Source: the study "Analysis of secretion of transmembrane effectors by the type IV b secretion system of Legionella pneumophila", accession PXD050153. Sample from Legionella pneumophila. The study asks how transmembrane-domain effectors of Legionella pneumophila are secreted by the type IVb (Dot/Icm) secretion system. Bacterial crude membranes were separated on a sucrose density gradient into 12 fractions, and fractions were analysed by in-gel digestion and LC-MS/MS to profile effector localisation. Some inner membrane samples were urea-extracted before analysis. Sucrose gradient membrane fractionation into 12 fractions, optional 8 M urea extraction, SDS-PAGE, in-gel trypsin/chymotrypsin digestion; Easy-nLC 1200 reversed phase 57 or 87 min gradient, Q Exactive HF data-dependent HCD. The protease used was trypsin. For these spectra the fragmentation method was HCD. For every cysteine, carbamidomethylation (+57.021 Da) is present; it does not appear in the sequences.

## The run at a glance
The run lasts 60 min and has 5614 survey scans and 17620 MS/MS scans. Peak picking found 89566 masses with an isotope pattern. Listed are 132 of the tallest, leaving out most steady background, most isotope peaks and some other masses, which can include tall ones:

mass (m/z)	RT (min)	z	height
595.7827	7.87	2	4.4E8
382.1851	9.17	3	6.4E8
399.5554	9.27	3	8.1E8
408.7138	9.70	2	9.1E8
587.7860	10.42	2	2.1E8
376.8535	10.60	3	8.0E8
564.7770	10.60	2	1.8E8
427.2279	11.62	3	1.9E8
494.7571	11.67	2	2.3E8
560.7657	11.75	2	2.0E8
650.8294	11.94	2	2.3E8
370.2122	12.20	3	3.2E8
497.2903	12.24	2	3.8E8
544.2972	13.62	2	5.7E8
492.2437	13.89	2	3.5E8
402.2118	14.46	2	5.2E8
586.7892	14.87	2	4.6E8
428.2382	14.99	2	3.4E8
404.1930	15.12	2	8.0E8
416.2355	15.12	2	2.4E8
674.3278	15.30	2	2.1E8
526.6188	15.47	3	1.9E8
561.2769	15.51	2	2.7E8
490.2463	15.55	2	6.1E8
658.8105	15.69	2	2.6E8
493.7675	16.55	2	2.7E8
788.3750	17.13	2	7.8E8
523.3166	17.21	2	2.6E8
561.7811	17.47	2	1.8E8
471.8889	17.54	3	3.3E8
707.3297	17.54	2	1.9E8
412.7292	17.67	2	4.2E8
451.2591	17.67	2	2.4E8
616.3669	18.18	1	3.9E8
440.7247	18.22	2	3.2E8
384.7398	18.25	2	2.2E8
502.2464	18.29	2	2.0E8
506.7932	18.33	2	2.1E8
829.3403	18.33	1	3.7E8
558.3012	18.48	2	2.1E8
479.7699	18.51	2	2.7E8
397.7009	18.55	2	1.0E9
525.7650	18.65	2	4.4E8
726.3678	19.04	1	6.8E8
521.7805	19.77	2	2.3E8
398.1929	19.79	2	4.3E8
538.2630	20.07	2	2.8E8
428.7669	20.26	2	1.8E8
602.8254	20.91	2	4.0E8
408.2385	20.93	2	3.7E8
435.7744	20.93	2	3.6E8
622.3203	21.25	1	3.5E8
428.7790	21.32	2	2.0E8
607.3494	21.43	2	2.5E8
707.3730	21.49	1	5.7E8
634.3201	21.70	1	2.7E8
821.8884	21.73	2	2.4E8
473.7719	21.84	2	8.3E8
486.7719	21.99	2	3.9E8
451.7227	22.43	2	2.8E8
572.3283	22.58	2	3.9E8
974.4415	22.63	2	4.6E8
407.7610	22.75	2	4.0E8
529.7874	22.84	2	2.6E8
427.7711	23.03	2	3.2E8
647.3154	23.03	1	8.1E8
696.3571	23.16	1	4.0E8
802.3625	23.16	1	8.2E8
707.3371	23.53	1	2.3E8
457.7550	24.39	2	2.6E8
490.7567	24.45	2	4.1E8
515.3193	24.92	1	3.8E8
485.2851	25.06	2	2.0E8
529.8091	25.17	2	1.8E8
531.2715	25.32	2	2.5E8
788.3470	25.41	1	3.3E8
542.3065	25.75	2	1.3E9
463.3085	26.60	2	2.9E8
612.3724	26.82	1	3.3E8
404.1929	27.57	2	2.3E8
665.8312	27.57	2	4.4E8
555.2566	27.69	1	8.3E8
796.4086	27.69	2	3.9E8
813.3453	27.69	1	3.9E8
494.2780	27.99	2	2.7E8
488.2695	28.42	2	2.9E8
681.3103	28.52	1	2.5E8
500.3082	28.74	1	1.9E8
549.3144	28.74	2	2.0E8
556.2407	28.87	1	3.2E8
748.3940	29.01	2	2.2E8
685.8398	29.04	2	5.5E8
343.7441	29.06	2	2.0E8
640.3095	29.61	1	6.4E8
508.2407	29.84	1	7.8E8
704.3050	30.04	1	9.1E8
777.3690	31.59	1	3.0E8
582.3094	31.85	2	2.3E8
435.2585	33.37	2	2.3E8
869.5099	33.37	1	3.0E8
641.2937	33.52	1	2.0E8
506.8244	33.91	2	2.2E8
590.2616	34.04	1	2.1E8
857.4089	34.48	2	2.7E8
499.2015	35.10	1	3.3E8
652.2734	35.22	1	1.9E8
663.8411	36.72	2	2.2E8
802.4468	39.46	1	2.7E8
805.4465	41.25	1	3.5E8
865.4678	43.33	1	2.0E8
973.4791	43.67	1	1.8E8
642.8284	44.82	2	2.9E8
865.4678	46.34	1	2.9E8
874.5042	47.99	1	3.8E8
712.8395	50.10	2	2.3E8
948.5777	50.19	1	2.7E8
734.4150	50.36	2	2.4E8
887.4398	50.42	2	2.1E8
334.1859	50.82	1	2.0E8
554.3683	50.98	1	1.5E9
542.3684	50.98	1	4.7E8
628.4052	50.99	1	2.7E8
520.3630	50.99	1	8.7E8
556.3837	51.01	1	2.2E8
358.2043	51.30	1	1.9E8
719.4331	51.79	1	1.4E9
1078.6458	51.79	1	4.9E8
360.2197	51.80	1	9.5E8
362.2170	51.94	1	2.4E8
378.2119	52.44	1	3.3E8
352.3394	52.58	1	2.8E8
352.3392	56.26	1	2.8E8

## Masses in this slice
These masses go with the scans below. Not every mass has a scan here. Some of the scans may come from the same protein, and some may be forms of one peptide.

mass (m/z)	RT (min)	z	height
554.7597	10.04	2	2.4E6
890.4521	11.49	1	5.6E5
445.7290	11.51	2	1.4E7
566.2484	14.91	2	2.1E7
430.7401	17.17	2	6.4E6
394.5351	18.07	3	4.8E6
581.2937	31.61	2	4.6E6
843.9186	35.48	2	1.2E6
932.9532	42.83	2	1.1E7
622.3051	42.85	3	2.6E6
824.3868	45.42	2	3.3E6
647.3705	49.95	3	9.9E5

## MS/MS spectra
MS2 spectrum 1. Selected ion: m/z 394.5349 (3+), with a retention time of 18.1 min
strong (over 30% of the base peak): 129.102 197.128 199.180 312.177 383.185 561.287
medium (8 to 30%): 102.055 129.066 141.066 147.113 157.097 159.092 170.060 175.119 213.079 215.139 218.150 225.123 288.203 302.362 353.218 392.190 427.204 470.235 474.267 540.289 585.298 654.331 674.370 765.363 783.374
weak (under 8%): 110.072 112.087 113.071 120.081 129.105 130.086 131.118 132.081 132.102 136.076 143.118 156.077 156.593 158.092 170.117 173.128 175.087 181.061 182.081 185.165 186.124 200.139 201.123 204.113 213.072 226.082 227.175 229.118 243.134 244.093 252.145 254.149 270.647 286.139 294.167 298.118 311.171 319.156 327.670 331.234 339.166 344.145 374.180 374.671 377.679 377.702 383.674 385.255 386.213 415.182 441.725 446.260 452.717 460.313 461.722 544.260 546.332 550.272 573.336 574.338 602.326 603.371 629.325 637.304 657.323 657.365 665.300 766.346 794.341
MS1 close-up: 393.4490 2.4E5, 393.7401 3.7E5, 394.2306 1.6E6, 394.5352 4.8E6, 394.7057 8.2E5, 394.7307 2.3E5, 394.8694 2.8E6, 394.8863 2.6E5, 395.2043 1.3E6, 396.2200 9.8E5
Matches:
#1 ELGVQ(deam)NLDHR: secure, 99%
Source protein: NADH-quinone oxidoreductase (JBJ86_04390, A0AAN5PEI8)
Peak assignments: 175.12 is y1 +R, 312.18 is y2 +H, 156.59 is y2^2+, 427.20 is y3 +D, 540.29 is y4 +L, 270.65 is y4^2+, 654.33 is y5 +N, 327.67 is y5^2+, 783.37 is y6 +Q(deam), 392.19 is y6^2+, 441.73 is y7^2+ +V, 470.24 is y8^2+ +G, 243.13 is b2 +EL, 158.09 is y1-NH3, 294.17 is y2-H2O, 637.30 is y5-NH3, 319.16 is y5-NH3^2+, 765.36 is y6-H2O, 766.35 is y6-NH3, 383.19 is y6-H2O^2+, 383.67 is y6-NH3^2+, 461.72 is y8-NH3^2+, 225.12 is b2-H2O, 102.06 is a1, 215.14 is a2, 286.14 is internal GVQ(deam), 110.07 is imm(H), 112.09 is imm(R-NH3)

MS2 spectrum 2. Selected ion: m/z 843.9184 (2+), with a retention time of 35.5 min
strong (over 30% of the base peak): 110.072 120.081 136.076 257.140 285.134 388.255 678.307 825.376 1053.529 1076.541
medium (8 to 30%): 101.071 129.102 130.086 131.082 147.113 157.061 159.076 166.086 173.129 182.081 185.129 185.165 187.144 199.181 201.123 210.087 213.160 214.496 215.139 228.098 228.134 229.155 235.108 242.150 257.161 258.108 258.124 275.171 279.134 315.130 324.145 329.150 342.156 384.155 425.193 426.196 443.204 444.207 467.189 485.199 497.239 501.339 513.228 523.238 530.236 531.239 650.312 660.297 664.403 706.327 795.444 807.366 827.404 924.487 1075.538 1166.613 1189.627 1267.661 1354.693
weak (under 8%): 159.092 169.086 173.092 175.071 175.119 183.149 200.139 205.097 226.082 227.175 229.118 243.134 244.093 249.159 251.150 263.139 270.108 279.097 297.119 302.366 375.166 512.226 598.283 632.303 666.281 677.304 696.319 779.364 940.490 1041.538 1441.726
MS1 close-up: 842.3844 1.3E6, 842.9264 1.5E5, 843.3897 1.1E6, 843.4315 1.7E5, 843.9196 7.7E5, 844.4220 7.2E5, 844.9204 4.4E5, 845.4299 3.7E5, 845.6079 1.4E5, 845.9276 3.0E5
Matches:
#1 ASSSSTLEEMYLLQK: secure, 99%
Source protein: NADH-quinone oxidoreductase (JBJ86_04390, A0AAN5PEI8)
Peak assignments: 147.11 is y1 +K, 275.17 is y2 +Q, 388.26 is y3 +L, 501.34 is y4 +L, 664.40 is y5 +Y, 795.44 is y6 +M, 924.49 is y7 +E, 1053.53 is y8 +E, 1166.61 is y9 +L, 1267.66 is y10 +T, 1354.69 is y11 +S, 1441.73 is y12 +S, 159.08 is b2 +AS, 129.10 is y1-H2O, 130.09 is y1-NH3, 257.16 is y2-H2O, 228.10 is b3-H2O, 315.13 is b4-H2O, 131.08 is a2, 101.07 is imm(Q), 136.08 is imm(Y)

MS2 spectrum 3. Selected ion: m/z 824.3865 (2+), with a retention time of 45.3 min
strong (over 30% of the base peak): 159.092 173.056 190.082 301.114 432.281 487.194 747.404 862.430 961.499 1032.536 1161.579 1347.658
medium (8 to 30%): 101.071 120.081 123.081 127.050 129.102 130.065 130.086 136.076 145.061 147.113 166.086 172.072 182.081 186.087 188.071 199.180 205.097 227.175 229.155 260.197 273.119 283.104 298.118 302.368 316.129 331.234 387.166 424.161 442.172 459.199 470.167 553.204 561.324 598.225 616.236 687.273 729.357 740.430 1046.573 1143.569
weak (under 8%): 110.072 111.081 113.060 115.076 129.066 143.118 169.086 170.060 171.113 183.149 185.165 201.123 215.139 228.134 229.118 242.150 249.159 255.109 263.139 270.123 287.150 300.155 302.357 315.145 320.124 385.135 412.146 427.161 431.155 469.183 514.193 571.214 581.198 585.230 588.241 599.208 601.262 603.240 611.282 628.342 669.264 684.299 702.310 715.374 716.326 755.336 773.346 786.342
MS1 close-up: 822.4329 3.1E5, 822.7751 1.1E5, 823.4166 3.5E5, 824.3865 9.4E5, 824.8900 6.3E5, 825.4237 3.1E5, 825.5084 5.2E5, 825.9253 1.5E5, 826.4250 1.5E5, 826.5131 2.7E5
Matches:
#1 N(deam)GQWEAVDWETALK: probable, 95%
Source protein: NADH-quinone oxidoreductase (JBJ86_04390, A0AAN5PEI8)
Peak assignments: 147.11 is y1 +K, 260.20 is y2 +L, 331.23 is y3 +A, 432.28 is y4 +T, 561.32 is y5 +E, 747.40 is y6 +W, 862.43 is y7 +D, 961.50 is y8 +V, 1032.54 is y9 +A, 1161.58 is y10 +E, 1347.66 is y11 +W, 173.06 is b2 +N(deam)G, 301.11 is b3 +Q, 487.19 is b4 +W, 616.24 is b5 +E, 687.27 is b6 +A, 786.34 is b7 +V, 129.10 is y1-H2O, 130.09 is y1-NH3, 1143.57 is y10-H2O, 729.36 is y12-H2O^2+, 283.10 is b3-H2O, 469.18 is b4-H2O, 470.17 is b4-NH3, 598.23 is b5-H2O, 599.21 is b5-NH3, 669.26 is b6-H2O, 145.06 is a2, 273.12 is a3, 459.20 is a4, 588.24 is a5, 143.12 is internal AV-CO, 171.11 is internal AV, 186.09 is internal GQ, 287.15 is internal QW-CO, 298.12 is internal WE-H2O, 300.16 is internal EAV, 315.15 is internal QW, 316.13 is internal WE, 387.17 is internal WEA, 431.16 is internal DWE, 101.07 is imm(Q), 159.09 is imm(W)

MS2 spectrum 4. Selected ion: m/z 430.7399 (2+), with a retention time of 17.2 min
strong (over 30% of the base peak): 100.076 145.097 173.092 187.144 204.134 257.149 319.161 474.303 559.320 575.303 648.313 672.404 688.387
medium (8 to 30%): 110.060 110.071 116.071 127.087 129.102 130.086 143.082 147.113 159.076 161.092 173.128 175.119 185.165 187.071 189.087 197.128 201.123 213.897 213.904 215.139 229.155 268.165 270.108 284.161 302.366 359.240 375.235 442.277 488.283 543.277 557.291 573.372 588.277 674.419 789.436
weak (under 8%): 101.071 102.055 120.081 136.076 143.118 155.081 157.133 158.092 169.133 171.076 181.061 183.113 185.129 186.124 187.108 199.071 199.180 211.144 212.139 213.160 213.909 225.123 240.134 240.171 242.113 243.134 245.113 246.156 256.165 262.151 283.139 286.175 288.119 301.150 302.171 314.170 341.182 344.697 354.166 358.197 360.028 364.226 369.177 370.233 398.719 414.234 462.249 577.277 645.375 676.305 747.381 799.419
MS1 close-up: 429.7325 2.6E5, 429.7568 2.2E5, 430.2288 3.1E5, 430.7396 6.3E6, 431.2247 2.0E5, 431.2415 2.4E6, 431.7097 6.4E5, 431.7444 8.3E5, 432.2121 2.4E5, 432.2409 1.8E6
Matches:
#1 ATIE(me)IDGK: probable, 90%
Source protein: NADH-quinone oxidoreductase (JBJ86_04390, A0AAN5PEI8)
Peak assignments: 147.11 is y1 +K, 204.13 is y2 +G, 319.16 is y3 +D, 575.30 is y5 +E(me)I, 688.39 is y6 +I, 344.70 is y6^2+, 789.44 is y7 +T, 173.09 is b2 +AT, 286.18 is b3 +I, 129.10 is y1-H2O, 130.09 is y1-NH3, 186.12 is y2-H2O, 187.11 is y2-NH3, 301.15 is y3-H2O, 414.23 is y4-H2O, 557.29 is y5-H2O, 155.08 is b2-H2O, 268.17 is b3-H2O, 145.10 is a2, 358.20 is internal TIE(me), 370.23 is internal IE(me)I

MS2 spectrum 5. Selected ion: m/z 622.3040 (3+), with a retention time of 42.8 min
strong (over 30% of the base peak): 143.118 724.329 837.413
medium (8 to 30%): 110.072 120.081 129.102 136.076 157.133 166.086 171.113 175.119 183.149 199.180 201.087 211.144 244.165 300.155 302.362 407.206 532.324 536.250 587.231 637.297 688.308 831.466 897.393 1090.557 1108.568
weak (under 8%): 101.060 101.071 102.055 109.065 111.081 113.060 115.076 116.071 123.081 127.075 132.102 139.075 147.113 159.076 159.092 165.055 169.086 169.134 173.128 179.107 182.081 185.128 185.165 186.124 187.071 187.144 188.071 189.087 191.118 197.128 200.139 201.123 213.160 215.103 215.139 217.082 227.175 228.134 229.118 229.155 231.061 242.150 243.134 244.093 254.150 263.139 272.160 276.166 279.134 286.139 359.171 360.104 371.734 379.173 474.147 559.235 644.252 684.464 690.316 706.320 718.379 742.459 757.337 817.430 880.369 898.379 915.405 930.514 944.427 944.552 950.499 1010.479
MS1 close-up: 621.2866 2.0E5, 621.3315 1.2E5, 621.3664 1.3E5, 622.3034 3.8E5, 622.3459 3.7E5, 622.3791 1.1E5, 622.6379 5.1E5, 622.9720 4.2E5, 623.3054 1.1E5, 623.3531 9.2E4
Matches:
#1 AVDDENLGTLISTEMTR: secure, 99%
Source protein: NADH-quinone oxidoreductase (JBJ86_04390, A0AAN5PEI8)
Peak assignments: 175.12 is y1 +R, 276.17 is y2 +T, 407.21 is y3 +M, 536.25 is y4 +E, 637.30 is y5 +T, 724.33 is y6 +S, 837.41 is y7 +I, 950.50 is y8 +L, 1108.57 is y10 +GT, 171.11 is b2 +AV, 286.14 is b3 +D, 644.25 is b6 +DEN, 757.34 is b7 +L, 915.41 is b9 +GT, 706.32 is y6-H2O, 1090.56 is y10-H2O, 897.39 is b9-H2O, 898.38 is b9-NH3, 1010.48 is b10-H2O, 143.12 is a2, 159.08 is internal GT, 173.13 is internal IS-CO, 187.14 is internal TL-CO, 189.09 is internal ST, 197.13 is internal TL-H2O, 199.18 is internal LI-CO, 200.14 is internal NL-CO, 201.12 is internal IS, 215.10 is internal VD, 215.14 is internal TL, 227.18 is internal LI, 228.13 is internal NL, 231.06 is internal DD, 244.09 is internal EN, 254.15 is internal LGT-H2O, 272.16 is internal LGT, 360.10 is internal DDE, 474.15 is internal DDEN, 102.06 is imm(E)

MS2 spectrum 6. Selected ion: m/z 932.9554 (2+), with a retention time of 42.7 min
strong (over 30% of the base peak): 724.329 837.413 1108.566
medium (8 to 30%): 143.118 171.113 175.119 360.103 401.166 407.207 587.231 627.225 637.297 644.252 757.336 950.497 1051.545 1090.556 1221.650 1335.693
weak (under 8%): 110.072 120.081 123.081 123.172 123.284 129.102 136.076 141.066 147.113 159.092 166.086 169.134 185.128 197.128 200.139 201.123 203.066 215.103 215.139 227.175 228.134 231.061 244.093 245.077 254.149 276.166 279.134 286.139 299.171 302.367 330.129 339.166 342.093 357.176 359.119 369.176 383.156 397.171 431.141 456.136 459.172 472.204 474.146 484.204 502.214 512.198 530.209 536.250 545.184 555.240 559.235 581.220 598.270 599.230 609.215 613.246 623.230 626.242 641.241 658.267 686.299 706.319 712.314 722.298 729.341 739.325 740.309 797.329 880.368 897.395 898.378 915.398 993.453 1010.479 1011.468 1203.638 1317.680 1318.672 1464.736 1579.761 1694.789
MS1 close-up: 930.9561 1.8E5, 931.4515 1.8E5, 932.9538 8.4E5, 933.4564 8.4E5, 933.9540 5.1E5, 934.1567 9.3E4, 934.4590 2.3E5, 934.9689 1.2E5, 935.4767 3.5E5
Same neutral mass as scan 5, in a different charge state and at about the same time. Recurring here: scan 5's y2, y3, y4, y5, y6, y7, y8 and y10.
Matches:
#1 AVDDENLGTLISTEMTR: secure, 99%
Source protein: NADH-quinone oxidoreductase (JBJ86_04390, A0AAN5PEI8)
Peak assignments: 175.12 is y1 +R, 276.17 is y2 +T, 407.21 is y3 +M, 536.25 is y4 +E, 637.30 is y5 +T, 724.33 is y6 +S, 837.41 is y7 +I, 950.50 is y8 +L, 1051.55 is y9 +T, 1108.57 is y10 +G, 1221.65 is y11 +L, 1335.69 is y12 +N, 1464.74 is y13 +E, 1579.76 is y14 +D, 1694.79 is y15 +D, 171.11 is b2 +AV, 286.14 is b3 +D, 401.17 is b4 +D, 530.21 is b5 +E, 644.25 is b6 +N, 757.34 is b7 +L, 915.40 is b9 +GT, 706.32 is y6-H2O, 1090.56 is y10-H2O, 1203.64 is y11-H2O, 1317.68 is y12-H2O, 1318.67 is y12-NH3, 383.16 is b4-H2O, 512.20 is b5-H2O, 626.24 is b6-H2O, 627.23 is b6-NH3, 739.33 is b7-H2O, 740.31 is b7-NH3, 797.33 is b8-NH3, 897.40 is b9-H2O, 898.38 is b9-NH3, 1010.48 is b10-H2O, 1011.47 is b10-NH3, 143.12 is a2, 502.21 is a5, 729.34 is a7, 197.13 is internal TL-H2O, 200.14 is internal NL-CO, 201.12 is internal IS, 203.07 is internal DD-CO, 215.10 is internal VD, 215.14 is internal TL, 227.18 is internal LI, 228.13 is internal NL, 231.06 is internal DD, 244.09 is internal EN, 245.08 is internal DE, 330.13 is internal VDD, 339.17 is internal ENL-H2O, 342.09 is internal DDE-H2O, 357.18 is internal ENL, 359.12 is internal DEN, 360.10 is internal DDE, 459.17 is internal VDDE, 472.20 is internal DENL, 474.15 is internal DDEN

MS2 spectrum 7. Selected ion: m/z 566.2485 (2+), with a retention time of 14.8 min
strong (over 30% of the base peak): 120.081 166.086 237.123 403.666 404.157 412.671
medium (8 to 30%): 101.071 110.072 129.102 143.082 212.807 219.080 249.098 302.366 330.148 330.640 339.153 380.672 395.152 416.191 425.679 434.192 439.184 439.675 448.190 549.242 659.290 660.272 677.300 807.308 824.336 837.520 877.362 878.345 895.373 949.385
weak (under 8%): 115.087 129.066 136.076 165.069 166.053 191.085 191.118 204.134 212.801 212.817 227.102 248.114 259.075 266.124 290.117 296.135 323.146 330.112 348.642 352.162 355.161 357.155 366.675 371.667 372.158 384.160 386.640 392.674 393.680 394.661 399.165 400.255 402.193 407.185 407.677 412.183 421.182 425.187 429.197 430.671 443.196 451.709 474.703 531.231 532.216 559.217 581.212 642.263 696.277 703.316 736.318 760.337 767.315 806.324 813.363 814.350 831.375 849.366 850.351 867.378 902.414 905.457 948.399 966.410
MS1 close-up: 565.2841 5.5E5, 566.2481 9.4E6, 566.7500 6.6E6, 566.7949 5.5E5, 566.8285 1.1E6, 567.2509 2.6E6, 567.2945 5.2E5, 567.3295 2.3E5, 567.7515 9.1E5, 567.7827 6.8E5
Matches:
#1 QHGPEQM(ox)AAF: secure, 99%
Source protein: NADH-quinone oxidoreductase (JBJ86_04390, A0AAN5PEI8)
Peak assignments: 166.09 is y1 +F, 237.12 is y2 +A, 266.12 is b2 +QH, 323.15 is b3 +G, 549.24 is b5 +PE, 677.30 is b6 +Q, 339.15 is b6^2+, 824.34 is b7 +M(ox), 412.67 is b7^2+, 895.37 is b8 +A, 448.19 is b8^2+, 966.41 is b9 +A, 248.11 is b2-H2O, 249.10 is b2-NH3, 402.19 is b4-H2O, 531.23 is b5-H2O, 532.22 is b5-NH3, 659.29 is b6-H2O, 660.27 is b6-NH3, 330.15 is b6-H2O^2+, 330.64 is b6-NH3^2+, 760.34 is b7-CH4SO, 806.32 is b7-H2O, 807.31 is b7-NH3, 403.67 is b7-H2O^2+, 404.16 is b7-NH3^2+, 831.38 is b8-CH4SO, 877.36 is b8-H2O, 878.35 is b8-NH3, 439.18 is b8-H2O^2+, 439.68 is b8-NH3^2+, 902.41 is b9-CH4SO, 948.40 is b9-H2O, 949.39 is b9-NH3, 474.70 is b9-H2O^2+, 101.07 is a1, 867.38 is a8, 115.09 is internal AA-CO, 143.08 is internal AA, 191.09 is internal M(ox)A-CO, 219.08 is internal M(ox)A, 227.10 is internal PE, 290.12 is internal M(ox)AA, 355.16 is internal PEQ, 412.18 is internal GPEQ, 421.18 is internal HGPE, 110.07 is imm(H), 120.08 is imm(F)

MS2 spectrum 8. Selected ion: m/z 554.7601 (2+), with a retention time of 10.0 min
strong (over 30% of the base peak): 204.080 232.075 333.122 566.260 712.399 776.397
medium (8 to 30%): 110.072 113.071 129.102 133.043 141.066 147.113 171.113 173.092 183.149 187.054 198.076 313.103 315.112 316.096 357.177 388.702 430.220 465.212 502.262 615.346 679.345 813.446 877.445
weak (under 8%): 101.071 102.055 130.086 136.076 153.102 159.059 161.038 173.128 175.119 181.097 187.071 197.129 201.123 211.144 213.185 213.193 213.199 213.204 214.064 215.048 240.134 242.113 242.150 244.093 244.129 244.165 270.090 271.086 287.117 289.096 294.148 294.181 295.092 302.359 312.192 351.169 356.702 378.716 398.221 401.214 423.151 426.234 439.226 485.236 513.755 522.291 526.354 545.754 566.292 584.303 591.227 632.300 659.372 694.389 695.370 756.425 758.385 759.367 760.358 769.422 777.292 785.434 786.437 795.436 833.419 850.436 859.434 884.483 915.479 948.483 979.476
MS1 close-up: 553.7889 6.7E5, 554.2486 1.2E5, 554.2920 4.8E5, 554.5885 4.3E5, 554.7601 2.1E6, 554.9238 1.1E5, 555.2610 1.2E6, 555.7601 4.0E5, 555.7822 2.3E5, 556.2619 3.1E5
Matches:
#1 CATPITNGM(ox)K: secure, 99%
Source protein: NADH-quinone oxidoreductase (JBJ86_04390, A0AAN5PEI8)
Peak assignments: 147.11 is y1 +K, 294.15 is y2 +M(ox), 351.17 is y3 +G, 465.21 is y4 +N, 566.26 is y5 +T, 679.35 is y6 +I, 776.40 is y7 +P, 388.70 is y7^2+, 877.45 is y8 +T, 439.23 is y8^2+, 948.48 is y9 +A, 232.08 is b2 +CA, 333.12 is b3 +T, 129.10 is y1-H2O, 130.09 is y1-NH3, 401.21 is y4-CH4SO, 502.26 is y5-CH4SO, 615.35 is y6-CH4SO, 712.40 is y7-CH4SO, 758.39 is y7-H2O, 759.37 is y7-NH3, 356.70 is y7-CH4SO^2+, 813.45 is y8-CH4SO, 859.43 is y8-H2O, 430.22 is y8-H2O^2+, 884.48 is y9-CH4SO, 214.06 is b2-H2O, 315.11 is b3-H2O, 133.04 is a1, 204.08 is a2, 545.75 is precursor-H2O^2+, 173.09 is internal AT, 183.15 is internal PI-CO, 211.14 is internal PI, 294.18 is internal TPI-H2O, 312.19 is internal TPI, 426.23 is internal PITN

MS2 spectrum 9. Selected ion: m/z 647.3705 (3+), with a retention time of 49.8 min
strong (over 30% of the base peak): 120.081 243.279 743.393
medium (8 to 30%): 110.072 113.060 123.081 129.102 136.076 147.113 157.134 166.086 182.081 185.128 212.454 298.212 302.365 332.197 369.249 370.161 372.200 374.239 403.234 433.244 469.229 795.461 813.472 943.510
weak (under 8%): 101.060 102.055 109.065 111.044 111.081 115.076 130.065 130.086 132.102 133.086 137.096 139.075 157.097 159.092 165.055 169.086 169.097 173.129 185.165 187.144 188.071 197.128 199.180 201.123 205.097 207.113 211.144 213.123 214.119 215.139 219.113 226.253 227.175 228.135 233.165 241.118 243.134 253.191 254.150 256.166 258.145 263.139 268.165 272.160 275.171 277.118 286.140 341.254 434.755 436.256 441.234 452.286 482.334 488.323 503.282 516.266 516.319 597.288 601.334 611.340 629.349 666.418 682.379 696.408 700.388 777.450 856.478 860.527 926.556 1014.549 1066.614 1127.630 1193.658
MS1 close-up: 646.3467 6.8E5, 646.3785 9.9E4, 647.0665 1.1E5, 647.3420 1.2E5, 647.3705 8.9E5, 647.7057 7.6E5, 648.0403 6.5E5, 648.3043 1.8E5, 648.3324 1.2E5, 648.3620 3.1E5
Matches:
#1 LALALTSE(me)LASLPE(me)EVQK: favoured, 65%
Source protein: a variant or close relative of NADH-quinone oxidoreductase (JBJ86_04390, A0AAN5PEI8), if the peptide is right
Peak assignments: 147.11 is y1 +K, 275.17 is y2 +Q, 374.24 is y3 +V, 503.28 is y4 +E, 743.39 is y6 +PE(me), 372.20 is y6^2+, 856.48 is y7 +L, 943.51 is y8 +S, 1014.55 is y9 +A, 1127.63 is y10 +L, 185.13 is b2 +LA, 298.21 is b3 +L, 369.25 is b4 +A, 482.33 is b5 +L, 813.47 is b8 +TSE(me), 926.56 is b9 +L, 129.10 is y1-H2O, 130.09 is y1-NH3, 258.15 is y2-NH3, 795.46 is b8-H2O, 1066.61 is b11-H2O, 157.13 is a2, 341.25 is a4, 254.15 is internal LAS-H2O, 256.17 is internal ALA, 272.16 is internal LAS, 370.16 is internal PE(me)E, 441.23 is internal SLPE(me), 469.23 is internal PE(me)EV, 597.29 is internal PE(me)EVQ, 102.06 is imm(E)

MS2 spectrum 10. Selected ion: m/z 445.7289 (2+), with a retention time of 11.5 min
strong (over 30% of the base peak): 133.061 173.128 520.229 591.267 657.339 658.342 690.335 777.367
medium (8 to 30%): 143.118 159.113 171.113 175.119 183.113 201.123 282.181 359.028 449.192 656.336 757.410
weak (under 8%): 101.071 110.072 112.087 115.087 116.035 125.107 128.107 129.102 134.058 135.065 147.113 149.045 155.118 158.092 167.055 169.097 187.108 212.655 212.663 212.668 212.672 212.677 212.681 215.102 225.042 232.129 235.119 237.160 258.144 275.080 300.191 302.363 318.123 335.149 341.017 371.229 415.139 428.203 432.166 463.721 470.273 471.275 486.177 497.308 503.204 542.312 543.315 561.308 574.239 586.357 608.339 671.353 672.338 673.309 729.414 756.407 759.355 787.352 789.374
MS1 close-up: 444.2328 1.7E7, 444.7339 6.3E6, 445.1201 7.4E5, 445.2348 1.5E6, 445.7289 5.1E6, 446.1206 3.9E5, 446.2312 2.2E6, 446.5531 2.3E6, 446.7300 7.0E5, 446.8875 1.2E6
Matches:
#1 LSVAANCR: secure, 99%
Source protein: NADH-quinone oxidoreductase (JBJ86_04390, A0AAN5PEI8)
Peak assignments: 175.12 is y1 +R, 335.15 is y2 +C, 449.19 is y3 +N, 520.23 is y4 +A, 591.27 is y5 +A, 690.34 is y6 +V, 777.37 is y7 +S, 201.12 is b2 +LS, 300.19 is b3 +V, 371.23 is b4 +A, 158.09 is y1-NH3, 318.12 is y2-NH3, 432.17 is y3-NH3, 503.20 is y4-NH3, 574.24 is y5-NH3, 673.31 is y6-NH3, 759.36 is y7-H2O, 183.11 is b2-H2O, 282.18 is b3-H2O, 173.13 is a2, 143.12 is internal VA-CO, 159.11 is internal SV-CO, 169.10 is internal SV-H2O, 171.11 is internal VA, 187.11 is internal SV, 258.14 is internal SVA, 275.08 is internal NC, 112.09 is imm(R-NH3)

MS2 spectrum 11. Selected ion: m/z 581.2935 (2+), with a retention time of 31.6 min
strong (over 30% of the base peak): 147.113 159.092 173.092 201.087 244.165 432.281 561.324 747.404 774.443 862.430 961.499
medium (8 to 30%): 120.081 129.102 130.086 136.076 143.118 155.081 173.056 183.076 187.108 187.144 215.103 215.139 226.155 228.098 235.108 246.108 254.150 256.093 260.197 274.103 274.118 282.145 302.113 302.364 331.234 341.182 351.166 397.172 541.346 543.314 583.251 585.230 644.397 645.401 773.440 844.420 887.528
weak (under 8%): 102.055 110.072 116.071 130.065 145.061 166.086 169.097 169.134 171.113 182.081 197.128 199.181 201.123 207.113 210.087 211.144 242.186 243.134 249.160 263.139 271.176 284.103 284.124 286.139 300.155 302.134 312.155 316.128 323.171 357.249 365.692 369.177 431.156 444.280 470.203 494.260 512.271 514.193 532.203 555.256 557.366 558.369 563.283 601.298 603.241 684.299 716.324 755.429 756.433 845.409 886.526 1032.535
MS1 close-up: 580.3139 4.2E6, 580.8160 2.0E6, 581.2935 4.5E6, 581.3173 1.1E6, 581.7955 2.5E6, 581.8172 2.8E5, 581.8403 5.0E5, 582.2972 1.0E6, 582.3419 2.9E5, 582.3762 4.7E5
Against scan 3, the neutral mass is about 486.19 Da lighter. Shared peaks include scan 3's y2, y3, y4, y5, y6, y7, y8 and y9. Shifted by that mass: scan 3's b6 to 201.09 (b2 here), b7 to 300.16 (b3 here).
Matches:
#1 EAVDWETALK: secure, 99%
Source protein: NADH-quinone oxidoreductase (JBJ86_04390, A0AAN5PEI8)
Peak assignments: 147.11 is y1 +K, 260.20 is y2 +L, 331.23 is y3 +A, 432.28 is y4 +T, 561.32 is y5 +E, 747.40 is y6 +W, 862.43 is y7 +D, 961.50 is y8 +V, 1032.54 is y9 +A, 201.09 is b2 +EA, 300.16 is b3 +V, 129.10 is y1-H2O, 130.09 is y1-NH3, 242.19 is y2-H2O, 543.31 is y5-H2O, 365.69 is y6-NH3^2+, 844.42 is y7-H2O, 845.41 is y7-NH3, 183.08 is b2-H2O, 282.15 is b3-H2O, 397.17 is b4-H2O, 583.25 is b5-H2O, 102.06 is a1, 173.09 is a2, 143.12 is internal AV-CO, 171.11 is internal AV, 187.11 is internal VD-CO, 215.10 is internal VD, 274.12 is internal DW-CO, 284.12 is internal ETA-H2O, 286.14 is internal AVD, 302.11 is internal DW, 302.13 is internal ETA, 316.13 is internal WE, 431.16 is internal DWE, 532.20 is internal DWET, 159.09 is imm(W)

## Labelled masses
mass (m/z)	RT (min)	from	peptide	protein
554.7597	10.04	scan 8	CATPITNGM(ox)K	NADH-quinone oxidoreductase (A0AAN5PEI8)
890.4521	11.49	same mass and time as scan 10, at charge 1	LSVAANCR	NADH-quinone oxidoreductase (A0AAN5PEI8)
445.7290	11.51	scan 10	LSVAANCR	NADH-quinone oxidoreductase (A0AAN5PEI8)
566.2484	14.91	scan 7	QHGPEQM(ox)AAF	NADH-quinone oxidoreductase (A0AAN5PEI8)
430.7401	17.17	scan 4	ATIE(me)IDGK	NADH-quinone oxidoreductase (A0AAN5PEI8)
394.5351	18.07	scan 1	ELGVQ(deam)NLDHR	NADH-quinone oxidoreductase (A0AAN5PEI8)
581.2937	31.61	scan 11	EAVDWETALK	NADH-quinone oxidoreductase (A0AAN5PEI8)
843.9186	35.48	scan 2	ASSSSTLEEMYLLQK	NADH-quinone oxidoreductase (A0AAN5PEI8)
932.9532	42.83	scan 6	AVDDENLGTLISTEMTR	NADH-quinone oxidoreductase (A0AAN5PEI8)
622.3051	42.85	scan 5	AVDDENLGTLISTEMTR	NADH-quinone oxidoreductase (A0AAN5PEI8)
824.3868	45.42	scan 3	N(deam)GQWEAVDWETALK	NADH-quinone oxidoreductase (A0AAN5PEI8)
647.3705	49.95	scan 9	LALALTSE(me)LASLPE(me)EVQK (uncertain)	a variant or close relative of NADH-quinone oxidoreductase (A0AAN5PEI8), if the peptide is right

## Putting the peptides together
- Scans 1, 2, 3, 4, 5, 6, 7, 8, 10 and 11: 9 peptides of NADH-quinone oxidoreductase (JBJ86_04390, A0AAN5PEI8). These scans cover residues 2-9, 39-46, 62-71, 129-145, 281-294, 306-330 and 334-343 of its 783 residues. Scan 9 may belong here too.